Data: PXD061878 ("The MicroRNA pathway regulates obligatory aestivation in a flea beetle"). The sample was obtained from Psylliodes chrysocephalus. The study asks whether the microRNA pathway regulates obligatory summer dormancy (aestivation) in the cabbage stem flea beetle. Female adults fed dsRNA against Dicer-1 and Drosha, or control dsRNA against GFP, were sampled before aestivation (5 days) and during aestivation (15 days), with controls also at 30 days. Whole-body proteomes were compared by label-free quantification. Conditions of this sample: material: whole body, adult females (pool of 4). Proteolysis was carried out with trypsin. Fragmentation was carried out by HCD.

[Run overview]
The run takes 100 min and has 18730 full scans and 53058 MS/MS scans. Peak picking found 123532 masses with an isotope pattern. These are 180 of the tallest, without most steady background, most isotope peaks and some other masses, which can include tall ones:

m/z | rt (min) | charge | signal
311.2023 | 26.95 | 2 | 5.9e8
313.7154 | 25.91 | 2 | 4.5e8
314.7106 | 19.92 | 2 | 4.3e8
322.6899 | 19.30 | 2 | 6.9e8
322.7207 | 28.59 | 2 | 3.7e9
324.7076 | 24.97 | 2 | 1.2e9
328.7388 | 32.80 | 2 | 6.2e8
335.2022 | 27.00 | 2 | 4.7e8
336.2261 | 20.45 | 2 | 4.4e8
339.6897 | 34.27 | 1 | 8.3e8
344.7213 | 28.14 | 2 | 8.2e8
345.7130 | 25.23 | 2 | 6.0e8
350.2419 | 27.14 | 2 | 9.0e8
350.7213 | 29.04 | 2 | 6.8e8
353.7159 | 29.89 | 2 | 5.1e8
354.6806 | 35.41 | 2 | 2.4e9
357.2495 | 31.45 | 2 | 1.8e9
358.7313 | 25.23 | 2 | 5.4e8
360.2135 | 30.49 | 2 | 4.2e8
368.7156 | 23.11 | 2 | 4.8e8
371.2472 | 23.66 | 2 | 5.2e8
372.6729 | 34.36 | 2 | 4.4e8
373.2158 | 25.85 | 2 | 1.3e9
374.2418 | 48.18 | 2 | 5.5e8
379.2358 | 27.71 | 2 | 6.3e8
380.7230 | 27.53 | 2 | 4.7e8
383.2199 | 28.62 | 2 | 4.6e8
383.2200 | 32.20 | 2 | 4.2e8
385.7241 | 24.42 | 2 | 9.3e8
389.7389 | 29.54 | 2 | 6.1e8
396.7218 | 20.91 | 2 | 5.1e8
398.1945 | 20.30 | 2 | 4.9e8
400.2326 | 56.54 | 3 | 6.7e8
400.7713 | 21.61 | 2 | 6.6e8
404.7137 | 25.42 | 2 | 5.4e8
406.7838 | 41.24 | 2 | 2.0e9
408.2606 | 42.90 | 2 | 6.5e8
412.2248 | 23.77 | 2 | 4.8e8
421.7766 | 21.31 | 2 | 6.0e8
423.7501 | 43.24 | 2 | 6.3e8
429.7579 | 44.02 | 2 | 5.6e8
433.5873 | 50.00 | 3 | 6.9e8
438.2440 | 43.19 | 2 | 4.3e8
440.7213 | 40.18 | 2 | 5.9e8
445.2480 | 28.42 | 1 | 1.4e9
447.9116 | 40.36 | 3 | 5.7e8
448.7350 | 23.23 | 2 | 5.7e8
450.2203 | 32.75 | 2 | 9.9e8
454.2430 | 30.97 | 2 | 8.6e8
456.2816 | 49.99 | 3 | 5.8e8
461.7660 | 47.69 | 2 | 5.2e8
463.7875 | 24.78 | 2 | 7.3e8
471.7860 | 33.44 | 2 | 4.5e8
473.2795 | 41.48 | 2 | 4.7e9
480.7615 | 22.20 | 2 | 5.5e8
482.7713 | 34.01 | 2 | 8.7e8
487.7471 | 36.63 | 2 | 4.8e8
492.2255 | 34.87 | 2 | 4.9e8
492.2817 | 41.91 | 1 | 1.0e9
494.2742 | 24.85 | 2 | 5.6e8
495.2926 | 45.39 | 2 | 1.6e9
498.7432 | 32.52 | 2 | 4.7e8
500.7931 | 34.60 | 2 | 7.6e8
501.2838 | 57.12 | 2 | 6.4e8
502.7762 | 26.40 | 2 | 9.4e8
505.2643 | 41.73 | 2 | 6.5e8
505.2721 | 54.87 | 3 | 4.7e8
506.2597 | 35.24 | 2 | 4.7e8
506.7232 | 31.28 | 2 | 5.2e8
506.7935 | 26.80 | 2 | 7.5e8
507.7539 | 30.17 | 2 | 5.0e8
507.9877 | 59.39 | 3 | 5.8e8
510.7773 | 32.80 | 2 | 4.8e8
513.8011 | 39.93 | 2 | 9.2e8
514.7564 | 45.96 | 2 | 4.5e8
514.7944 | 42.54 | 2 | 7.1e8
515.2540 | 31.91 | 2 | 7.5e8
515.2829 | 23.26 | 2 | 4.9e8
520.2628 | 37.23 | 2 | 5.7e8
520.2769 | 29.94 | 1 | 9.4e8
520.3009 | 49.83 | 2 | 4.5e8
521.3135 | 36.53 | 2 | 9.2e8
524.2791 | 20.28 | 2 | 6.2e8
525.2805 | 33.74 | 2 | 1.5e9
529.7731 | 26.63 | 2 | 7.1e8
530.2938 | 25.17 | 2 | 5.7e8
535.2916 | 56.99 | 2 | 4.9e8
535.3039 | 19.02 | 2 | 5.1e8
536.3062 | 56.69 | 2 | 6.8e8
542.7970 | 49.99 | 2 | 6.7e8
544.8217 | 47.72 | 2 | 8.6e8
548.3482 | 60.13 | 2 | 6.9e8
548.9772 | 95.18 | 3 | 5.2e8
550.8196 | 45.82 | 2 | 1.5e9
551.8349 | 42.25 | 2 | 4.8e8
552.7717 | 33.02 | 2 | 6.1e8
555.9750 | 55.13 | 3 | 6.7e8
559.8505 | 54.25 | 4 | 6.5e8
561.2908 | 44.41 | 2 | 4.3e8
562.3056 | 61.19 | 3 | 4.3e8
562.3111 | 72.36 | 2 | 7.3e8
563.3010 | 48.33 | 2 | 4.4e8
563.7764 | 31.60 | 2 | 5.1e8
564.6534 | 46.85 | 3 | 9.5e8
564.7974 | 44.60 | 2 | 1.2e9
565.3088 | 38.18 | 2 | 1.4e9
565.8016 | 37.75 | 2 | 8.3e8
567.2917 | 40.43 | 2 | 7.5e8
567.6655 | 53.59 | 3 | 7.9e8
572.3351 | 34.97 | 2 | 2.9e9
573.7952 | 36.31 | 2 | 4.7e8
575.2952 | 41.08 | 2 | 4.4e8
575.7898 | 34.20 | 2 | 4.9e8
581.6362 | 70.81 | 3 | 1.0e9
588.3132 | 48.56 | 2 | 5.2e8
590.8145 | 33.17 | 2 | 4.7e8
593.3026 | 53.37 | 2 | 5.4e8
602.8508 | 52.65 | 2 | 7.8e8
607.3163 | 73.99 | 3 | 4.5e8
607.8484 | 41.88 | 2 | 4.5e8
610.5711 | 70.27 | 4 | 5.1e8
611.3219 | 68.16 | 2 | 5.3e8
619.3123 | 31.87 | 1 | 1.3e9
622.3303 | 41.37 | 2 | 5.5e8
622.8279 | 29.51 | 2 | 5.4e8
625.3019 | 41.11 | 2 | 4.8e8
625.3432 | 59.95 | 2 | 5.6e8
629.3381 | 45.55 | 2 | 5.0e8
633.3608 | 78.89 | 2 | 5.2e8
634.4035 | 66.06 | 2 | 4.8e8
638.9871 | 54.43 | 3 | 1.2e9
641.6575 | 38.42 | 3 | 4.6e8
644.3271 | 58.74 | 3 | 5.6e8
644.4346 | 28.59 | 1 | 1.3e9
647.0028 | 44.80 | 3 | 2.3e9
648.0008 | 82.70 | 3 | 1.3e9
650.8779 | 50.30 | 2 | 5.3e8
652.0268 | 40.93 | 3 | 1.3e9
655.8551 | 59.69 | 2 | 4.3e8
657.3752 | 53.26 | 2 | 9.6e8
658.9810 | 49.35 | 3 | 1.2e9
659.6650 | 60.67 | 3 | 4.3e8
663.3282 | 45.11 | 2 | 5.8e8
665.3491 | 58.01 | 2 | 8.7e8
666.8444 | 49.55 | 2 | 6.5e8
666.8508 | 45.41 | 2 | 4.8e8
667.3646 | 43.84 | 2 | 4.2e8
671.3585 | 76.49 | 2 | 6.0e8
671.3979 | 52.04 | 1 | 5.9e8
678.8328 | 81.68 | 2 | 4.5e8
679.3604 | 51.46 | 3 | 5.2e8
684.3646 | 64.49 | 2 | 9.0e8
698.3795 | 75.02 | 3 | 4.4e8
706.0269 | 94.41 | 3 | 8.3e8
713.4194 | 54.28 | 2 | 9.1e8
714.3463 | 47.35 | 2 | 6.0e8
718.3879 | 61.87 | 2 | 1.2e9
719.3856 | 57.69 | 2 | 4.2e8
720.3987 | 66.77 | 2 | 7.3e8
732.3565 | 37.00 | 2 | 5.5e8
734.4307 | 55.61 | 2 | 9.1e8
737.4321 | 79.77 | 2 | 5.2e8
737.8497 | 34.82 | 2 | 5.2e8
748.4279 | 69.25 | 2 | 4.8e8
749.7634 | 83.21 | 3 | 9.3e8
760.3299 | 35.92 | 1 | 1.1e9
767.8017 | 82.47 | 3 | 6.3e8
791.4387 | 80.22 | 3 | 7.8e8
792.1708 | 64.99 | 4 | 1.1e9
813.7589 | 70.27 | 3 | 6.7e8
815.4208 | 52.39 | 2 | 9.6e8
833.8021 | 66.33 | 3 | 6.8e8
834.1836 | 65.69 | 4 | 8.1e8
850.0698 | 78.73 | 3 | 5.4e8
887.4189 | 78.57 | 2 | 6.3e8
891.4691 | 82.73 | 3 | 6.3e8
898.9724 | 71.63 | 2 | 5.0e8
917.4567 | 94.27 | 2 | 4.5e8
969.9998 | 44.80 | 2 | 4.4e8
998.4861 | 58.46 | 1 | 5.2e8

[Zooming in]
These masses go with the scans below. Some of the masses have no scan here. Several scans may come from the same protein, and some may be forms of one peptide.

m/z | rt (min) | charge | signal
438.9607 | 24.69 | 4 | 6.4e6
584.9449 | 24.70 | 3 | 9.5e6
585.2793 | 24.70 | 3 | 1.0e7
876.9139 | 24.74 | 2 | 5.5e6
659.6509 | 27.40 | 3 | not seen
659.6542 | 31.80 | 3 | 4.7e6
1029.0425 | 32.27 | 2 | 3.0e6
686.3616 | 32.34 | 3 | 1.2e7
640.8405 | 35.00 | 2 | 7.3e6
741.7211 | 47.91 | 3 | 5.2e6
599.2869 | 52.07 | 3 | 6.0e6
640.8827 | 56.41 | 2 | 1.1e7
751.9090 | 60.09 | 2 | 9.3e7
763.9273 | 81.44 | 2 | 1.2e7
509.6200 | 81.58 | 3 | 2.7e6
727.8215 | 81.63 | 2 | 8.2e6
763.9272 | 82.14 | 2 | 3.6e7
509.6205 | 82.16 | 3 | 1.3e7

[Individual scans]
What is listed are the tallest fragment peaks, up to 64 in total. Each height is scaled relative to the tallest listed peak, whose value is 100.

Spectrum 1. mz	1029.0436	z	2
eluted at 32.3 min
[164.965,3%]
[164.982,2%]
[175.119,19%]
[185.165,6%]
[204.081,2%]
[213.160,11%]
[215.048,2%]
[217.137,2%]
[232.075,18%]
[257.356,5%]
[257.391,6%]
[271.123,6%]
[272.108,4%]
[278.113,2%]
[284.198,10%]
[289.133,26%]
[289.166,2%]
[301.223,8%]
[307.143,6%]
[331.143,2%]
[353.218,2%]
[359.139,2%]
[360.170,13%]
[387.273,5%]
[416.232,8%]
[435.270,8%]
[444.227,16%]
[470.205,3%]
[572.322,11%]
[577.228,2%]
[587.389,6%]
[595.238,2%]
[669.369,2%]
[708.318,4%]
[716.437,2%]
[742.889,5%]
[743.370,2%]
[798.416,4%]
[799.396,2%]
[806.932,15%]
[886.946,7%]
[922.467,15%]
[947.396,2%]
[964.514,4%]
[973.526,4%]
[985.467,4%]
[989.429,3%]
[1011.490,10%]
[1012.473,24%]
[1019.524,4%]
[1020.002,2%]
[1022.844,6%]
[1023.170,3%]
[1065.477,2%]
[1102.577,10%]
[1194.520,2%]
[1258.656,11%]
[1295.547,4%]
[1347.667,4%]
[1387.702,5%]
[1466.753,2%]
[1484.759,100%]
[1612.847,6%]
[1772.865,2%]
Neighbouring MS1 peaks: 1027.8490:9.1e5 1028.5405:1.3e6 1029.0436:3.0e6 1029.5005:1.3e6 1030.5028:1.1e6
Peak assignments: 175.119 -> y1 +R, 387.273 -> y3 +LV, 587.389 -> y5 +TV, 716.437 -> y6 +E, 973.526 -> y8 +EQ, 1102.577 -> y9 +E, 1258.656 -> y11 +GV, 1387.702 -> y12 +E, 1484.759 -> y13 +P, 742.889 -> y13²⁺, 1612.847 -> y14 +K, 806.932 -> y14²⁺, 1772.865 -> y15 +C(cam), 886.946 -> y15²⁺, 922.467 -> y16²⁺ +A, 213.160 -> b2 +LV, 284.198 -> b3 +A, 444.227 -> b4 +C(cam), 572.322 -> b5 +K, 669.369 -> b6 +P, 798.416 -> b7 +E, 1466.753 -> y13-H2O, 185.165 -> a2, 416.232 -> a4, 1019.524 -> p-H2O²⁺, 204.081 -> internal AC(cam)-CO, 232.075 -> internal AC(cam), 289.133 -> internal C(cam)K, 331.143 -> internal VAC(cam), 360.170 -> internal AC(cam)K
Best candidate: LVAC(cam)KPEGVEEQETVLVR picked at isotope +1
Posterior probability: 0.99

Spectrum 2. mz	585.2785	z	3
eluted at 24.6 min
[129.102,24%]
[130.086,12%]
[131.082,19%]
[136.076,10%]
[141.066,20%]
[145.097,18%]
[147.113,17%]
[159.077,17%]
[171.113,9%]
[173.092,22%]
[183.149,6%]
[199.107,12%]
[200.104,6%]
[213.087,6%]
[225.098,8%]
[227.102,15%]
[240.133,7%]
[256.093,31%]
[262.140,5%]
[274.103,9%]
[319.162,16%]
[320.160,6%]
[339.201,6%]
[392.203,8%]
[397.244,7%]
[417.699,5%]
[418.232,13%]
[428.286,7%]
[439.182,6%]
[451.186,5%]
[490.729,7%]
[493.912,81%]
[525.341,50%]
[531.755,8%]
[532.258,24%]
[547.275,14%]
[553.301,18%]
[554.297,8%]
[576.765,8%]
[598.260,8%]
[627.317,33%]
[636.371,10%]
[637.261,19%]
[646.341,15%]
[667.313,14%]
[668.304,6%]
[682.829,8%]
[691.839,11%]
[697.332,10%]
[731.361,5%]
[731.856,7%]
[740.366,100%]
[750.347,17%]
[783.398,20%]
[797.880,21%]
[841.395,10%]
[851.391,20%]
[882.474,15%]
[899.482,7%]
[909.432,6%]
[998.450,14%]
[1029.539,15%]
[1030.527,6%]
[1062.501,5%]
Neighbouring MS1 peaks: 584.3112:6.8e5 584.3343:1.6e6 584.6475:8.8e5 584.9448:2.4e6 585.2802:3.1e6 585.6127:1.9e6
Peak assignments: 147.113 -> y1 +K, 262.140 -> y2 +D, 319.162 -> y3 +G, 418.232 -> y4 +V, 547.275 -> y5 +E, 646.341 -> y6 +V, 783.398 -> y7 +H, 392.203 -> y7²⁺, 882.474 -> y8 +V, 1029.539 -> y9 +F, 627.317 -> y11²⁺ +SH, 691.839 -> y12²⁺ +E, 740.366 -> y13²⁺ +P, 493.912 -> y13³⁺, 797.880 -> y14²⁺ +D, 532.258 -> y14³⁺, 841.395 -> y15²⁺ +S, 159.077 -> b2 +AS, 274.103 -> b3 +D, 668.304 -> b12²⁺, 129.102 -> y1-H2O, 130.086 -> y1-NH3, 682.829 -> y12-H2O²⁺, 731.361 -> y13-H2O²⁺, 731.856 -> y13-NH3²⁺, 141.066 -> b2-H2O, 256.093 -> b3-H2O, 131.082 -> a2, 199.107 -> internal PE-CO, 213.087 -> internal DP, 225.098 -> internal SH, 227.102 -> internal PE, 598.260 -> internal PESHF, 697.332 -> internal PESHFV
Best candidate: ASDPESHFVHVEVGDK picked at isotope +1
Posterior probability: 0.99

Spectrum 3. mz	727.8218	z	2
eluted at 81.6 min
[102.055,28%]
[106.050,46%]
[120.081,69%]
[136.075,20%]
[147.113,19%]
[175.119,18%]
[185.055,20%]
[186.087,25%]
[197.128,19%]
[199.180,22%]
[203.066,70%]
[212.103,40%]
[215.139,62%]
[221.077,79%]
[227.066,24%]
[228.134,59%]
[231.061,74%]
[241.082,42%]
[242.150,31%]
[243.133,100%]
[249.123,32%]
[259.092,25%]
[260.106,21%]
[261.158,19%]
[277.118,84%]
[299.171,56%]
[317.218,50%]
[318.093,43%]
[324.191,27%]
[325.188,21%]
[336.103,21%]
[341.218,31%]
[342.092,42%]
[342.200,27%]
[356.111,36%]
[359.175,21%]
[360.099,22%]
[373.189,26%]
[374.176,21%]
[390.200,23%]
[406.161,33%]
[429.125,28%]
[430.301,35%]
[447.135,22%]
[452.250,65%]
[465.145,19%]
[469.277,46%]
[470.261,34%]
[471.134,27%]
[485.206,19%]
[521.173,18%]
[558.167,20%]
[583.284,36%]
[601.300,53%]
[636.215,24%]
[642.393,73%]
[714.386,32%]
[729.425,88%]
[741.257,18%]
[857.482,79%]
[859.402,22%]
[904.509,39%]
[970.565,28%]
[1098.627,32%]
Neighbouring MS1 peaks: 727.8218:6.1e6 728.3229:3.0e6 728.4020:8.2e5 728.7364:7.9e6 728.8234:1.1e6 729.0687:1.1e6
Peak assignments: 106.050 -> y1 +S, 221.077 -> y2 +D, 336.103 -> y3 +D, 465.145 -> y4 +E, 741.257 -> y6 +FE, 243.133 -> b2 +EL, 342.200 -> b3 +V, 470.261 -> b4 +Q, 601.300 -> b5 +M, 714.386 -> b6 +L, 203.066 -> y2-H2O, 318.093 -> y3-H2O, 447.135 -> y4-H2O, 324.191 -> b3-H2O, 452.250 -> b4-H2O, 583.284 -> b5-H2O, 102.055 -> a1, 215.139 -> a2, 341.218 -> internal LVQ, 359.175 -> internal VQM, 373.189 -> internal QML, 390.200 -> internal LFE, 406.161 -> internal FEE, 120.081 -> Imm-F
Best candidate: ELVQMLFEEDDS
Posterior probability: 0.99

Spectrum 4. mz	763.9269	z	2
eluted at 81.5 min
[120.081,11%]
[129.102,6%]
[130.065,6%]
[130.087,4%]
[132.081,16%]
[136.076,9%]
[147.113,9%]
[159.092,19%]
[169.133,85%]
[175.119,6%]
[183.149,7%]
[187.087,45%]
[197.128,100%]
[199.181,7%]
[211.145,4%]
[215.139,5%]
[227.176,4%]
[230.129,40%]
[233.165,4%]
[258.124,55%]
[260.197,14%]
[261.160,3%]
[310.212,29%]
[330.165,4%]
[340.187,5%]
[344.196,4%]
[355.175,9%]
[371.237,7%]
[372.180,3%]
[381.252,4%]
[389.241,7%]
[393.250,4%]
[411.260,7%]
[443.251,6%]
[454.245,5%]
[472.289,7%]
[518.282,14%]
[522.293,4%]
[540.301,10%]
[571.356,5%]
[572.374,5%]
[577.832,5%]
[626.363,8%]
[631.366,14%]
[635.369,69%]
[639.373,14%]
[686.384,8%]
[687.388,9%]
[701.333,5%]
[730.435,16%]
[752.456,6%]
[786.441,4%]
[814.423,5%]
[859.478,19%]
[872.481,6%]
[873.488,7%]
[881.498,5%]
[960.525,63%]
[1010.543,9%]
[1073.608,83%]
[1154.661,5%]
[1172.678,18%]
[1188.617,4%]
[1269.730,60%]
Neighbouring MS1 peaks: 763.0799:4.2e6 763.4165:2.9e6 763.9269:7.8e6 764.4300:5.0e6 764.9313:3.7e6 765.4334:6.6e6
Peak assignments: 147.113 -> y1 +K, 260.197 -> y2 +L, 389.241 -> y3 +E, 518.282 -> y4 +E, 631.366 -> y5 +I, 730.435 -> y6 +V, 859.478 -> y7 +E, 960.525 -> y8 +T, 1073.608 -> y9 +I, 1172.678 -> y10 +V, 1269.730 -> y11 +P, 635.369 -> y11²⁺, 258.124 -> b2 +AW, 355.175 -> b3 +P, 454.245 -> b4 +V, 129.102 -> y1-H2O, 130.087 -> y1-NH3, 1154.661 -> y10-H2O, 577.832 -> y10-H2O²⁺, 626.363 -> y11-H2O²⁺, 230.129 -> a2, 169.133 -> internal PV-CO, 197.128 -> internal PV, 215.139 -> internal IT, 310.212 -> internal PVI, 330.165 -> internal TEV, 372.180 -> internal IEE, 411.260 -> internal PVIT, 443.251 -> internal VITE, 540.301 -> internal PVITE, 639.373 -> internal PVITEV, 159.092 -> Imm-W
Best candidate: AWPVITEVIEELK
Posterior probability: 0.99
Likely interfering peptide: IFTIANVPIEWESVDVTPVR, 3+, precursor 762.41. Ions: 175.119 -> y1, 261.160 -> b2, 371.237 -> y3, 472.289 -> y4, 571.356 -> y5, 686.384 -> y6, 872.481 -> y8

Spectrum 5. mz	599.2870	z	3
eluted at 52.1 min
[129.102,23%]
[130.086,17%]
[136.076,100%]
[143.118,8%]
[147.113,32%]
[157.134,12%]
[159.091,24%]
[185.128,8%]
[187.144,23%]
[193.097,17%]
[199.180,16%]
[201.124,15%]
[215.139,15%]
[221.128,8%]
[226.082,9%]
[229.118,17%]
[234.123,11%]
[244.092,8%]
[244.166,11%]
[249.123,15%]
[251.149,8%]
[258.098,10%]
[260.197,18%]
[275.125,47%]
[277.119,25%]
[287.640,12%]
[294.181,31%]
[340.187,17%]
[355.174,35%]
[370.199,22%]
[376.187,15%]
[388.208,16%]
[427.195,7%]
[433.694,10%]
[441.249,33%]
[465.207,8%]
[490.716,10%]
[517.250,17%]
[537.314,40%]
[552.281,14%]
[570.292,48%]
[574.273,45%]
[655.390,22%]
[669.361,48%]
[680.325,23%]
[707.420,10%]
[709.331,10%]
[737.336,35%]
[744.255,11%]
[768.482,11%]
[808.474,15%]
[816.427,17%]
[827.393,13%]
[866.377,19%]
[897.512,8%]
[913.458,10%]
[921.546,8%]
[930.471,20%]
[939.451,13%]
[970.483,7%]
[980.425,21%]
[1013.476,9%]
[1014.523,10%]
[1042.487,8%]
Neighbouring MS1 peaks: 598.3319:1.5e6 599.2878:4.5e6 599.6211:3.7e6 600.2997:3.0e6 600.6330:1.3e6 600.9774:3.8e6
Peak assignments: 147.113 -> y1 +K, 294.181 -> y2 +F, 441.249 -> y3 +F, 221.128 -> y3²⁺, 570.292 -> y4 +E, 669.361 -> y5 +V, 816.427 -> y6 +F, 930.471 -> y7 +N, 275.125 -> b2 +HH, 388.208 -> b3 +I, 517.250 -> b4 +E, 574.273 -> b5 +G, 287.640 -> b5²⁺, 737.336 -> b6 +Y, 866.377 -> b7 +E, 433.694 -> b7²⁺, 980.425 -> b8 +N, 490.716 -> b8²⁺, 129.102 -> y1-H2O, 130.086 -> y1-NH3, 552.281 -> y4-H2O, 1042.487 -> y8-NH3, 370.199 -> b3-H2O, 201.124 -> internal VE-CO, 226.082 -> internal EN-H2O, 229.118 -> internal VE, 244.092 -> internal EN, 249.123 -> internal EF-CO, 251.149 -> internal HI, 277.119 -> internal EF, 376.187 -> internal FVE, 136.076 -> Imm-Y
Best candidate: HHIEGYENFVEFFK
Posterior probability: 0.99

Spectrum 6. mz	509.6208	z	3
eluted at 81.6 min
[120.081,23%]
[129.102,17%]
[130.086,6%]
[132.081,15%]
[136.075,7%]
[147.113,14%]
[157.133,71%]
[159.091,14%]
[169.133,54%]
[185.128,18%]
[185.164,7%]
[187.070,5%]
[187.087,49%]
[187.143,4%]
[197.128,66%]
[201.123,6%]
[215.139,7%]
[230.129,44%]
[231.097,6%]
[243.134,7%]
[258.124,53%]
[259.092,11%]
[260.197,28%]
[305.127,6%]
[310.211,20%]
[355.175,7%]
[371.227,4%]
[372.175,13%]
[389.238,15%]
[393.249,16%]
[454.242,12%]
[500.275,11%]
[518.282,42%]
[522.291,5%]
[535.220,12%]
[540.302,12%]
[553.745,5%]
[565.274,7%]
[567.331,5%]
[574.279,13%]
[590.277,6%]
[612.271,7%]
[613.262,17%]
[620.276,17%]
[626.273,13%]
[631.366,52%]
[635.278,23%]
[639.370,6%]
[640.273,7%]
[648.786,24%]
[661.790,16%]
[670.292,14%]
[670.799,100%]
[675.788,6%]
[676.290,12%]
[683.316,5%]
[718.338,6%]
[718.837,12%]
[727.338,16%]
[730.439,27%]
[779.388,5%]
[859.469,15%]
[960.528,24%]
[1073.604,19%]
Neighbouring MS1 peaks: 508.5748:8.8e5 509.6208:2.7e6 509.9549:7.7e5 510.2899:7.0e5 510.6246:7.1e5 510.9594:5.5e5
The same neutral mass as scan 4, at another charge and at about the same time. The peaks in common include that scan's y2, y3, y4, y5, y6, y7, y8 and y9.
Peak assignments: 147.113 -> y1 +K, 260.197 -> y2 +L, 389.238 -> y3 +E, 518.282 -> y4 +E, 631.366 -> y5 +I, 730.439 -> y6 +V, 859.469 -> y7 +E, 960.528 -> y8 +T, 1073.604 -> y9 +I, 258.124 -> b2 +AW, 355.175 -> b3 +P, 454.242 -> b4 +V, 567.331 -> b5 +I, 129.102 -> y1-H2O, 130.086 -> y1-NH3, 371.227 -> y3-H2O, 500.275 -> y4-H2O, 230.129 -> a2, 310.211 -> internal PVI, 372.175 -> internal IEE, 540.302 -> internal PVITE, 639.370 -> internal PVITEV, 159.091 -> Imm-W
Best candidate: AWPVITEVIEELK
Posterior probability: 0.99

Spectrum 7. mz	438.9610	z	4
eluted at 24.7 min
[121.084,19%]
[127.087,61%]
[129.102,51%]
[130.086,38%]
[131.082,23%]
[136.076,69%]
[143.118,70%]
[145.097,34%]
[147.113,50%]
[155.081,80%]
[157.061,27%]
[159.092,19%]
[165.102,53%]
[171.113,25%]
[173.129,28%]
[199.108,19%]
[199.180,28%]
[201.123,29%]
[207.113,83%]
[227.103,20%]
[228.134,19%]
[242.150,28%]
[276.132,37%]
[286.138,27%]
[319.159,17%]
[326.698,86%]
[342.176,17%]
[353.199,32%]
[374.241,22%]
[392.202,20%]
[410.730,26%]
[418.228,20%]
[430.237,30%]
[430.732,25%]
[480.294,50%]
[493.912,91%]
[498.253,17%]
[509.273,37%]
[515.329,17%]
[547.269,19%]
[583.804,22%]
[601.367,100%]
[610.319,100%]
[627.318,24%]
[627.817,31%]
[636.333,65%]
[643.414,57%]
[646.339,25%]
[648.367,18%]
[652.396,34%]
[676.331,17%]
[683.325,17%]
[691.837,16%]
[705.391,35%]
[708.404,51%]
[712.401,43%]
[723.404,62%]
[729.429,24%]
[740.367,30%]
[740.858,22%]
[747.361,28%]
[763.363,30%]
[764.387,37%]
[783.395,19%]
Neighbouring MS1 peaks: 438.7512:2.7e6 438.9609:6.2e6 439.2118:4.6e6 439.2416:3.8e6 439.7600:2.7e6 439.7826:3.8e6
Peak assignments: 147.113 -> y1 +K, 319.159 -> y3 +GD, 418.228 -> y4 +V, 547.269 -> y5 +E, 646.339 -> y6 +V, 783.395 -> y7 +H, 392.202 -> y7²⁺, 583.804 -> y10²⁺ +HFV, 627.318 -> y11²⁺ +S, 691.837 -> y12²⁺ +E, 740.367 -> y13²⁺ +P, 493.912 -> y13³⁺, 129.102 -> y1-H2O, 130.086 -> y1-NH3, 683.325 -> y12-NH3²⁺, 131.082 -> a2, 627.817 -> y11²⁺ 13C
Best candidate: ASDPESHFVHVEVGDK
Posterior probability: 0.99

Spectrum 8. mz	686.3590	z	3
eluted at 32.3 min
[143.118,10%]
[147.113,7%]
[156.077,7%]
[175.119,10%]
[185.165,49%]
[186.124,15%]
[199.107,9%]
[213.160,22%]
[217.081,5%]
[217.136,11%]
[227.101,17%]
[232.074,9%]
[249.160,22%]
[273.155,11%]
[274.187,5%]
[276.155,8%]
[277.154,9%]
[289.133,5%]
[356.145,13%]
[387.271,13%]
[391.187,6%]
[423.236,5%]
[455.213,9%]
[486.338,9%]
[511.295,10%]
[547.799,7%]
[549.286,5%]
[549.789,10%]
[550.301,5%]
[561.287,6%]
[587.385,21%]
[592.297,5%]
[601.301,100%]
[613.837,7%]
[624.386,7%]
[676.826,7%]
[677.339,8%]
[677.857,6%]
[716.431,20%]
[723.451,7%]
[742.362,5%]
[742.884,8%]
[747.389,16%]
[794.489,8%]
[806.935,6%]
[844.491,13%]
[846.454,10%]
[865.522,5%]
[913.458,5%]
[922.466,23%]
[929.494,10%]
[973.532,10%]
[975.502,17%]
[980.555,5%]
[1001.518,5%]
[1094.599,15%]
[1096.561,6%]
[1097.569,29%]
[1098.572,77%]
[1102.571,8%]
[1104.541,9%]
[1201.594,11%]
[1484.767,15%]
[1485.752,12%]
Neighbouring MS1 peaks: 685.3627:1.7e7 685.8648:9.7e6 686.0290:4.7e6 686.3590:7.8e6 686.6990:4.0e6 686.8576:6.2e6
Peak assignments: 175.119 -> y1 +R, 274.187 -> y2 +V, 387.271 -> y3 +L, 486.338 -> y4 +V, 587.385 -> y5 +T, 716.431 -> y6 +E, 844.491 -> y7 +Q, 973.532 -> y8 +E, 1102.571 -> y9 +E, 1484.767 -> y13, 742.884 -> y13²⁺, 806.935 -> y14²⁺ +K, 922.466 -> y16²⁺ +AC(cam), 213.160 -> b2 +LV, 913.458 -> y16-H2O²⁺, 185.165 -> a2
Best candidate: LVAC(cam)KPEGVEEQETVLVR picked at isotope +1
Posterior probability: 0.90

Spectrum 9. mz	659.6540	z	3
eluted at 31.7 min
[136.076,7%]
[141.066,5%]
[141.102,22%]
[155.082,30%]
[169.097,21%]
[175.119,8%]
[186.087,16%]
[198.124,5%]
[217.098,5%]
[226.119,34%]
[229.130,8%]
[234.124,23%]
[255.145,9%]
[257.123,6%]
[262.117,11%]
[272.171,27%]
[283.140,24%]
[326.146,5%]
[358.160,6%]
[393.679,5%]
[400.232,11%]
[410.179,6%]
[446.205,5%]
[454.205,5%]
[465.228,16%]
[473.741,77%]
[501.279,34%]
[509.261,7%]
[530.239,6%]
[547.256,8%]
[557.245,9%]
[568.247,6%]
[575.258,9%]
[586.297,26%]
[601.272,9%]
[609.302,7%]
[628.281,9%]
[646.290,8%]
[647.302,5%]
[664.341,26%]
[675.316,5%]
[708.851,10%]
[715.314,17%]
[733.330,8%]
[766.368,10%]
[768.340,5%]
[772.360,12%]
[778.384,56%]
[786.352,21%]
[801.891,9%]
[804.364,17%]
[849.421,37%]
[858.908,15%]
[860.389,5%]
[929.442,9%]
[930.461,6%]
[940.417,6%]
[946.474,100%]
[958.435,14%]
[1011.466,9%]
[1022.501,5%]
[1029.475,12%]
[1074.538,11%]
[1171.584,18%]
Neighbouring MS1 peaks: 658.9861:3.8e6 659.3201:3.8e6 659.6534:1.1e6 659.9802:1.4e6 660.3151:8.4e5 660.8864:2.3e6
Peak assignments: 609.302 -> y6, 772.360 -> y7 +Y, 1022.501 -> y9 +HI, 708.851 -> y13²⁺, 262.117 -> b2 +NF, 234.124 -> a2, 136.076 -> Imm-Y
Best candidate: NFNANGHTVHIYFGGSNK
Posterior probability: 0.90

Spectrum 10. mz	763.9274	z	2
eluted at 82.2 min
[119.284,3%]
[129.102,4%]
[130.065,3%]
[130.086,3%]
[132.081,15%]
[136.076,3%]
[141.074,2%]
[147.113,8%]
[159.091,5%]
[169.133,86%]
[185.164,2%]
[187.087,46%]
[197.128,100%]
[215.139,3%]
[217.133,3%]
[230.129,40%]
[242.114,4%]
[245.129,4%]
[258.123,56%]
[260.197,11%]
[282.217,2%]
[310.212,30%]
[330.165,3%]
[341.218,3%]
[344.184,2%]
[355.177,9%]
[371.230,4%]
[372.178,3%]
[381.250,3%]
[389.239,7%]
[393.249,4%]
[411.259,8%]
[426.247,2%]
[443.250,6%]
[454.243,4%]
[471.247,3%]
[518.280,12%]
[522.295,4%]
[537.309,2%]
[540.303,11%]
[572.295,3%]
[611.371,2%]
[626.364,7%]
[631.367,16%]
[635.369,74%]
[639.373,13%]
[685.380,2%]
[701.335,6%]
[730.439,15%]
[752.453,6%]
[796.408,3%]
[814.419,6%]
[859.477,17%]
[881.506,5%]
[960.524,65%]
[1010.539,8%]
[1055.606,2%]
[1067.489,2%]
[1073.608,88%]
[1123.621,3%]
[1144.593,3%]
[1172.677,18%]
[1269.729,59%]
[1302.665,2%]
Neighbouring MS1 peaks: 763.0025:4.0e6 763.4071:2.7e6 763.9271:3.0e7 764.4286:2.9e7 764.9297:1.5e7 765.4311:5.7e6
The same neutral mass as scan 6, at another charge. The peaks in common include that scan's y2, y3, y4, y5, y6, y7, y8 and y9.
Peak assignments: 147.113 -> y1 +K, 260.197 -> y2 +L, 389.239 -> y3 +E, 518.280 -> y4 +E, 631.367 -> y5 +I, 730.439 -> y6 +V, 859.477 -> y7 +E, 960.524 -> y8 +T, 1073.608 -> y9 +I, 537.309 -> y9²⁺, 1172.677 -> y10 +V, 1269.729 -> y11 +P, 635.369 -> y11²⁺, 258.123 -> b2 +AW, 355.177 -> b3 +P, 454.243 -> b4 +V, 129.102 -> y1-H2O, 130.086 -> y1-NH3, 371.230 -> y3-H2O, 1055.606 -> y9-H2O, 626.364 -> y11-H2O²⁺, 230.129 -> a2, 426.247 -> a4, 169.133 -> internal PV-CO, 197.128 -> internal PV, 215.139 -> internal IT, 310.212 -> internal PVI, 330.165 -> internal TEV, 344.184 -> internal ITE, 372.178 -> internal IEE, 411.259 -> internal PVIT, 443.250 -> internal VITE, 471.247 -> internal EVIE, 540.303 -> internal PVITE, 639.373 -> internal PVITEV, 159.091 -> Imm-W
Best candidate: AWPVITEVIEELK
Posterior probability: 0.99

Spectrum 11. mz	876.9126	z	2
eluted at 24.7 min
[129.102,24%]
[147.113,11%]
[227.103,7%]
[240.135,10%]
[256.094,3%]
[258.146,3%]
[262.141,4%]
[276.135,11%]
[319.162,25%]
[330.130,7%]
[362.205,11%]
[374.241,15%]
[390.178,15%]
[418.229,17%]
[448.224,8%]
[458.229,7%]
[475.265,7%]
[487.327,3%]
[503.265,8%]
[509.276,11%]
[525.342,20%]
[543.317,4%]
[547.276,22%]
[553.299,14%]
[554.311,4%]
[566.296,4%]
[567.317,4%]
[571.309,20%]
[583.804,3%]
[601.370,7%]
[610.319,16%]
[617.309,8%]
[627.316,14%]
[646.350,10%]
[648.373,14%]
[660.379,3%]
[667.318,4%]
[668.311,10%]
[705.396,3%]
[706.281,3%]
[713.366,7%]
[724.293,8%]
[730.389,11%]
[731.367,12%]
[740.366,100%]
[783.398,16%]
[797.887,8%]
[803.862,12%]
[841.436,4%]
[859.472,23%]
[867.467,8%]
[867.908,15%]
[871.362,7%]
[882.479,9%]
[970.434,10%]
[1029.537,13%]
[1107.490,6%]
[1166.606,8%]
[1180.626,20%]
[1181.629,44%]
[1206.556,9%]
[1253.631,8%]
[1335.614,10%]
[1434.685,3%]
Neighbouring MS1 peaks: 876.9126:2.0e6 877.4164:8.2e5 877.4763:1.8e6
Same neutral mass as scan 7, in a different charge state and at about the same time. The peaks in common include that scan's y3, y4, y5, y6, y7, y10²⁺, y11²⁺ and y13²⁺.
Peak assignments: 147.113 -> y1 +K, 262.141 -> y2 +D, 319.162 -> y3 +G, 418.229 -> y4 +V, 547.276 -> y5 +E, 646.350 -> y6 +V, 783.398 -> y7 +H, 882.479 -> y8 +V, 1029.537 -> y9 +F, 1166.606 -> y10 +H, 583.804 -> y10²⁺, 1253.631 -> y11 +S, 627.316 -> y11²⁺, 740.366 -> y13²⁺ +PE, 797.887 -> y14²⁺ +D, 724.293 -> b7, 871.362 -> b8 +F, 970.434 -> b9 +V, 1107.490 -> b10 +H, 1206.556 -> b11 +V, 1335.614 -> b12 +E, 668.311 -> b12²⁺, 1434.685 -> b13 +V, 803.862 -> b15²⁺ +GD, 129.102 -> y1-H2O, 731.367 -> y13-H2O²⁺, 256.094 -> b3-H2O, 706.281 -> b7-H2O, 867.908 -> p-H2O²⁺, 227.103 -> internal PE
Best candidate: ASDPESHFVHVEVGDK
Posterior probability: 0.99

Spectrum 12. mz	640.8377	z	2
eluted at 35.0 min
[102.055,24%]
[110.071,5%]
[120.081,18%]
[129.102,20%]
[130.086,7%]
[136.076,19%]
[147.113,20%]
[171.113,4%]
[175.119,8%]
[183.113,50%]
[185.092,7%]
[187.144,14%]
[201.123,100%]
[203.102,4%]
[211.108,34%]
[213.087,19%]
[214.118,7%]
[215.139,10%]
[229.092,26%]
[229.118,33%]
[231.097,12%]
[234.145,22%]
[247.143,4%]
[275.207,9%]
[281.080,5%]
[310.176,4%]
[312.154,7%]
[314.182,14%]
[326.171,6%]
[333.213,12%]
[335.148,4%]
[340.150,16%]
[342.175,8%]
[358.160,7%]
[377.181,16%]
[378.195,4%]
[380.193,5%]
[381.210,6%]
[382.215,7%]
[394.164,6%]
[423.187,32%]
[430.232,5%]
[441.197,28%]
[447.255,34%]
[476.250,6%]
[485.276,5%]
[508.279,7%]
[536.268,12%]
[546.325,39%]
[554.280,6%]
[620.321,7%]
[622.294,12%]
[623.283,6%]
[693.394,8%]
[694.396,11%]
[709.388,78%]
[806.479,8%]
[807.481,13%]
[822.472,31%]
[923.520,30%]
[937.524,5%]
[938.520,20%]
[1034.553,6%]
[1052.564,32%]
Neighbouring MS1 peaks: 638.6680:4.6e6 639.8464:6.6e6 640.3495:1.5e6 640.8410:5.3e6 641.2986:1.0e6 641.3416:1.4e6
Peak assignments: 147.113 -> y1 +K, 234.145 -> y2 +S, 333.213 -> y3 +V, 447.255 -> y4 +N, 546.325 -> y5 +V, 709.388 -> y6 +Y, 822.472 -> y7 +L, 923.520 -> y8 +T, 1052.564 -> y9 +E, 229.118 -> b2 +EV, 358.160 -> b3 +E, 129.102 -> y1-H2O, 130.086 -> y1-NH3, 430.232 -> y4-NH3, 1034.553 -> y9-H2O, 211.108 -> b2-H2O, 340.150 -> b3-H2O, 441.197 -> b4-H2O, 554.280 -> b5-H2O, 102.055 -> a1, 201.123 -> a2, 187.144 -> internal TL-CO, 203.102 -> internal ET-CO, 213.087 -> internal ET-H2O, 214.118 -> internal VN, 215.139 -> internal TL, 231.097 -> internal ET, 377.181 -> internal YVN, 476.250 -> internal YVNV, 136.076 -> Imm-Y
Best candidate: EVETLYVNVSK
Posterior probability: 0.99

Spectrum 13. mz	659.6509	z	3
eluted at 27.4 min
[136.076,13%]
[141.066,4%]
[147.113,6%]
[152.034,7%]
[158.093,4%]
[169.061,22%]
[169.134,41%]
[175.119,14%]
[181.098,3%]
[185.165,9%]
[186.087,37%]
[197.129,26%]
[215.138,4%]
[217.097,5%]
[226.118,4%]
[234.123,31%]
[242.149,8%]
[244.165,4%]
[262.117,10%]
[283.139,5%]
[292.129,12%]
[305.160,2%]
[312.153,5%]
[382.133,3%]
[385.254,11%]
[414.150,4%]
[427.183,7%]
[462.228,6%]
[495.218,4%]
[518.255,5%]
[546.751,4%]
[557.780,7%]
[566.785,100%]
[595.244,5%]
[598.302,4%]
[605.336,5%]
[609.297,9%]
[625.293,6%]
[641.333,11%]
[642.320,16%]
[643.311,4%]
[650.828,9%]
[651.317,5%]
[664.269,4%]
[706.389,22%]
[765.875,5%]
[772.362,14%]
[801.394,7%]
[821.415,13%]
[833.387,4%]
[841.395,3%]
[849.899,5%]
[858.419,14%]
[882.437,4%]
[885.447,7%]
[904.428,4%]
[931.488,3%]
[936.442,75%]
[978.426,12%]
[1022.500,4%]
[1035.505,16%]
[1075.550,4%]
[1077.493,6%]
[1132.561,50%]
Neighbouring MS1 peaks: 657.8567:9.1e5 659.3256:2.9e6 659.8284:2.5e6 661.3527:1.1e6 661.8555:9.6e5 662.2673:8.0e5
The same precursor as scan 9, but 4 min earlier. Shared peaks include scan 9's b2, y6, y7 and y9.
Peak assignments: 147.113 -> y1 +K, 462.228 -> y5, 609.297 -> y6 +F, 772.362 -> y7 +Y, 885.447 -> y8 +I, 1022.500 -> y9 +H, 765.875 -> y14²⁺, 801.394 -> y15²⁺ +A, 858.419 -> y16²⁺ +N, 262.117 -> b2 +NF, 546.751 -> b10²⁺, 849.899 -> b16-H2O²⁺, 234.123 -> a2, 136.076 -> Imm-Y
Best candidate: NFNANGHTVHIYFGGSNK
Posterior probability: 0.99

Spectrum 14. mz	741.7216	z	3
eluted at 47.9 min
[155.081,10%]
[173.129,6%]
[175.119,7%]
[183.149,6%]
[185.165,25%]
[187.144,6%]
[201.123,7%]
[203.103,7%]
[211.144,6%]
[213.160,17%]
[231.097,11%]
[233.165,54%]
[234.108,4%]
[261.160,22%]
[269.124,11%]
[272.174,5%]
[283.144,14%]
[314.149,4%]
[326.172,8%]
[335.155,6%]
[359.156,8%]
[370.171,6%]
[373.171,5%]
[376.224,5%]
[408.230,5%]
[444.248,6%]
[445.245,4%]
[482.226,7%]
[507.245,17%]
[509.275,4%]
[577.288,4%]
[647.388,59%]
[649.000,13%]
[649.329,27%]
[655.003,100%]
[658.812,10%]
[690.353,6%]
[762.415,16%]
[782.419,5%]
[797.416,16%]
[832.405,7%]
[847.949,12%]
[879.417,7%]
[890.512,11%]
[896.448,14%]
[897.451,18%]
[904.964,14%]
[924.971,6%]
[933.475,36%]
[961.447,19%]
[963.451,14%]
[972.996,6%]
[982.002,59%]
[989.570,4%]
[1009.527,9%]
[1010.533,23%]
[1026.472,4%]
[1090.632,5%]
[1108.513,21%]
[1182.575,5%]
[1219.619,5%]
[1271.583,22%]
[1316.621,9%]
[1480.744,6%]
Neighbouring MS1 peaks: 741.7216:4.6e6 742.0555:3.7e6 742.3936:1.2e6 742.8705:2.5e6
Peak assignments: 175.119 -> y1 +R, 647.388 -> y5, 762.415 -> y6 +D, 890.512 -> y7 +K, 989.570 -> y8 +V, 1090.632 -> y9 +T, 690.353 -> y11²⁺ +C(cam)E, 1480.744 -> y12 +T, 797.416 -> y13²⁺ +L, 847.949 -> y14²⁺ +T, 904.964 -> y15²⁺ +N, 933.475 -> y16²⁺ +G, 982.002 -> y17²⁺ +P, 655.003 -> y17³⁺, 261.160 -> b2 +FL, 896.448 -> y15-NH3²⁺, 972.996 -> y17-H2O²⁺, 1316.621 -> b12-NH3, 233.165 -> a2, 155.081 -> internal PG, 173.129 -> internal TV-CO, 183.149 -> internal LP-CO, 185.165 -> internal VI-CO, 201.123 -> internal TV, 203.103 -> internal ET-CO, 211.144 -> internal LP, 213.160 -> internal VI, 231.097 -> internal ET, 269.124 -> internal PGN, 370.171 -> internal PGNT, 376.224 -> internal VIY, 444.248 -> internal TVKD
Best candidate: FLPGNTLTC(cam)ETVKDPVIYR
Posterior probability: 0.99

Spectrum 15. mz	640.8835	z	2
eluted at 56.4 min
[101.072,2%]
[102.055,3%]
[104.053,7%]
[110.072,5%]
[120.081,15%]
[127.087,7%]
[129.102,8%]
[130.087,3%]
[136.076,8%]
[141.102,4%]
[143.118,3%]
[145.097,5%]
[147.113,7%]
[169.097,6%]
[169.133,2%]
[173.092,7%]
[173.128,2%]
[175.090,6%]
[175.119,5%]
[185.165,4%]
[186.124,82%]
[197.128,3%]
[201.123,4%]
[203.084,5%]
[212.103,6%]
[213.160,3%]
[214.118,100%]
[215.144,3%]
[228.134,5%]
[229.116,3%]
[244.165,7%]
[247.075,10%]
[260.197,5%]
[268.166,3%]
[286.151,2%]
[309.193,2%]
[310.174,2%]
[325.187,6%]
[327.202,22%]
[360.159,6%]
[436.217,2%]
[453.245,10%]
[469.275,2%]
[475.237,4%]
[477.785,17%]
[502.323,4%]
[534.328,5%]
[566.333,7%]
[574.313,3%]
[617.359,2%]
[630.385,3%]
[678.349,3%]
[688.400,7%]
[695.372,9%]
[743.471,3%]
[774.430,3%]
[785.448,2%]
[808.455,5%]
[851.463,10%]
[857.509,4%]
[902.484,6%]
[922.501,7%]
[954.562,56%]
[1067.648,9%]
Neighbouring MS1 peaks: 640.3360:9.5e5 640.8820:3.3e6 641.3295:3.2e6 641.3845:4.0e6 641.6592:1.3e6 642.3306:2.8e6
Peak assignments: 147.113 -> y1 +K, 260.197 -> y2 +I, 502.323 -> y4 +IE, 630.385 -> y5 +Q, 743.471 -> y6 +L, 857.509 -> y7 +N, 954.562 -> y8 +P, 477.785 -> y8²⁺, 1067.648 -> y9 +I, 534.328 -> y9²⁺, 214.118 -> b2 +NV, 327.202 -> b3 +I, 129.102 -> y1-H2O, 130.087 -> y1-NH3, 469.275 -> y8-NH3²⁺, 309.193 -> b3-H2O, 310.174 -> b3-NH3, 186.124 -> a2, 185.165 -> internal VI-CO, 212.103 -> internal PN, 213.160 -> internal VI, 228.134 -> internal NL, 325.187 -> internal IPN, 453.245 -> internal PNLQ, 566.333 -> internal PNLQI, 695.372 -> internal PNLQIE, 101.072 -> Imm-Q, 102.055 -> Imm-E
Best candidate: NVIPNLQIEIK
Posterior probability: 0.99
Likely interfering peptide: MDLAYAEIISR, 2+, precursor 641.33. Ions: 175.119 -> y1, 247.075 -> b2, 360.159 -> b3, 617.359 -> y5, 688.400 -> y6, 851.463 -> y7, 922.501 -> y8

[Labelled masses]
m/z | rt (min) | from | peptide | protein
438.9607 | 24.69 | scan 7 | ASDPESHFVHVEVGDK | Thioredoxin domain-containing protein 17 (A0A9P0CLM7)
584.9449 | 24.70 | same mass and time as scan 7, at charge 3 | ASDPESHFVHVEVGDK | Thioredoxin domain-containing protein 17 (A0A9P0CLM7)
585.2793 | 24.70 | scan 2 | ASDPESHFVHVEVGDK picked at isotope +1 | Thioredoxin domain-containing protein 17 (A0A9P0CLM7)
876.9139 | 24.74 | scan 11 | ASDPESHFVHVEVGDK | Thioredoxin domain-containing protein 17 (A0A9P0CLM7)
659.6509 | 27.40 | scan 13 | NFNANGHTVHIYFGGSNK | Thioredoxin domain-containing protein 17 (A0A9P0CLM7)
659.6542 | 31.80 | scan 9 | NFNANGHTVHIYFGGSNK | Thioredoxin domain-containing protein 17 (A0A9P0CLM7)
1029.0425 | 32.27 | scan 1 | LVAC(cam)KPEGVEEQETVLVR picked at isotope +1 | ethanolamine kinase (A0A9P0DC70)
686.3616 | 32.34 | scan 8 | LVAC(cam)KPEGVEEQETVLVR picked at isotope +1 | ethanolamine kinase (A0A9P0DC70)
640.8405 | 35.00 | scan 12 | EVETLYVNVSK | ethanolamine kinase (A0A9P0DC70)
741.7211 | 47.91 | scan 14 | FLPGNTLTC(cam)ETVKDPVIYR | ethanolamine kinase (A0A9P0DC70)
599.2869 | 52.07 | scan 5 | HHIEGYENFVEFFK | Thioredoxin domain-containing protein 17 (A0A9P0CLM7)
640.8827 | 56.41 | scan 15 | NVIPNLQIEIK | ethanolamine kinase (A0A9P0DC70)
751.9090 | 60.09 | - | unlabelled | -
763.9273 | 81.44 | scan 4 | AWPVITEVIEELK | Thioredoxin domain-containing protein 17 (A0A9P0CLM7)
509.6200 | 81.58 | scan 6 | AWPVITEVIEELK | Thioredoxin domain-containing protein 17 (A0A9P0CLM7)
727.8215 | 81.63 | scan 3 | ELVQMLFEEDDS | Thioredoxin domain-containing protein 17 (A0A9P0CLM7)
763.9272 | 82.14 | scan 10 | AWPVITEVIEELK | Thioredoxin domain-containing protein 17 (A0A9P0CLM7)
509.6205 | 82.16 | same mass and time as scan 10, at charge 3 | AWPVITEVIEELK | Thioredoxin domain-containing protein 17 (A0A9P0CLM7)

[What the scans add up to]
- Scans 1, 8, 12, 14 and 15: 4 peptides of ethanolamine kinase (PSYICH_LOCUS14559, A0A9P0DC70). These scans cover residues 6-16, 53-70, 113-131 and 290-300 of its 351 residues.
- Scans 2, 3, 4, 5, 6, 7, 9, 10, 11 and 13: 5 peptides of Thioredoxin domain-containing protein 17 (PSYICH_LOCUS2595, A0A9P0CLM7). These scans cover residues 5-36, 47-75 and 117-128 of its 128 residues.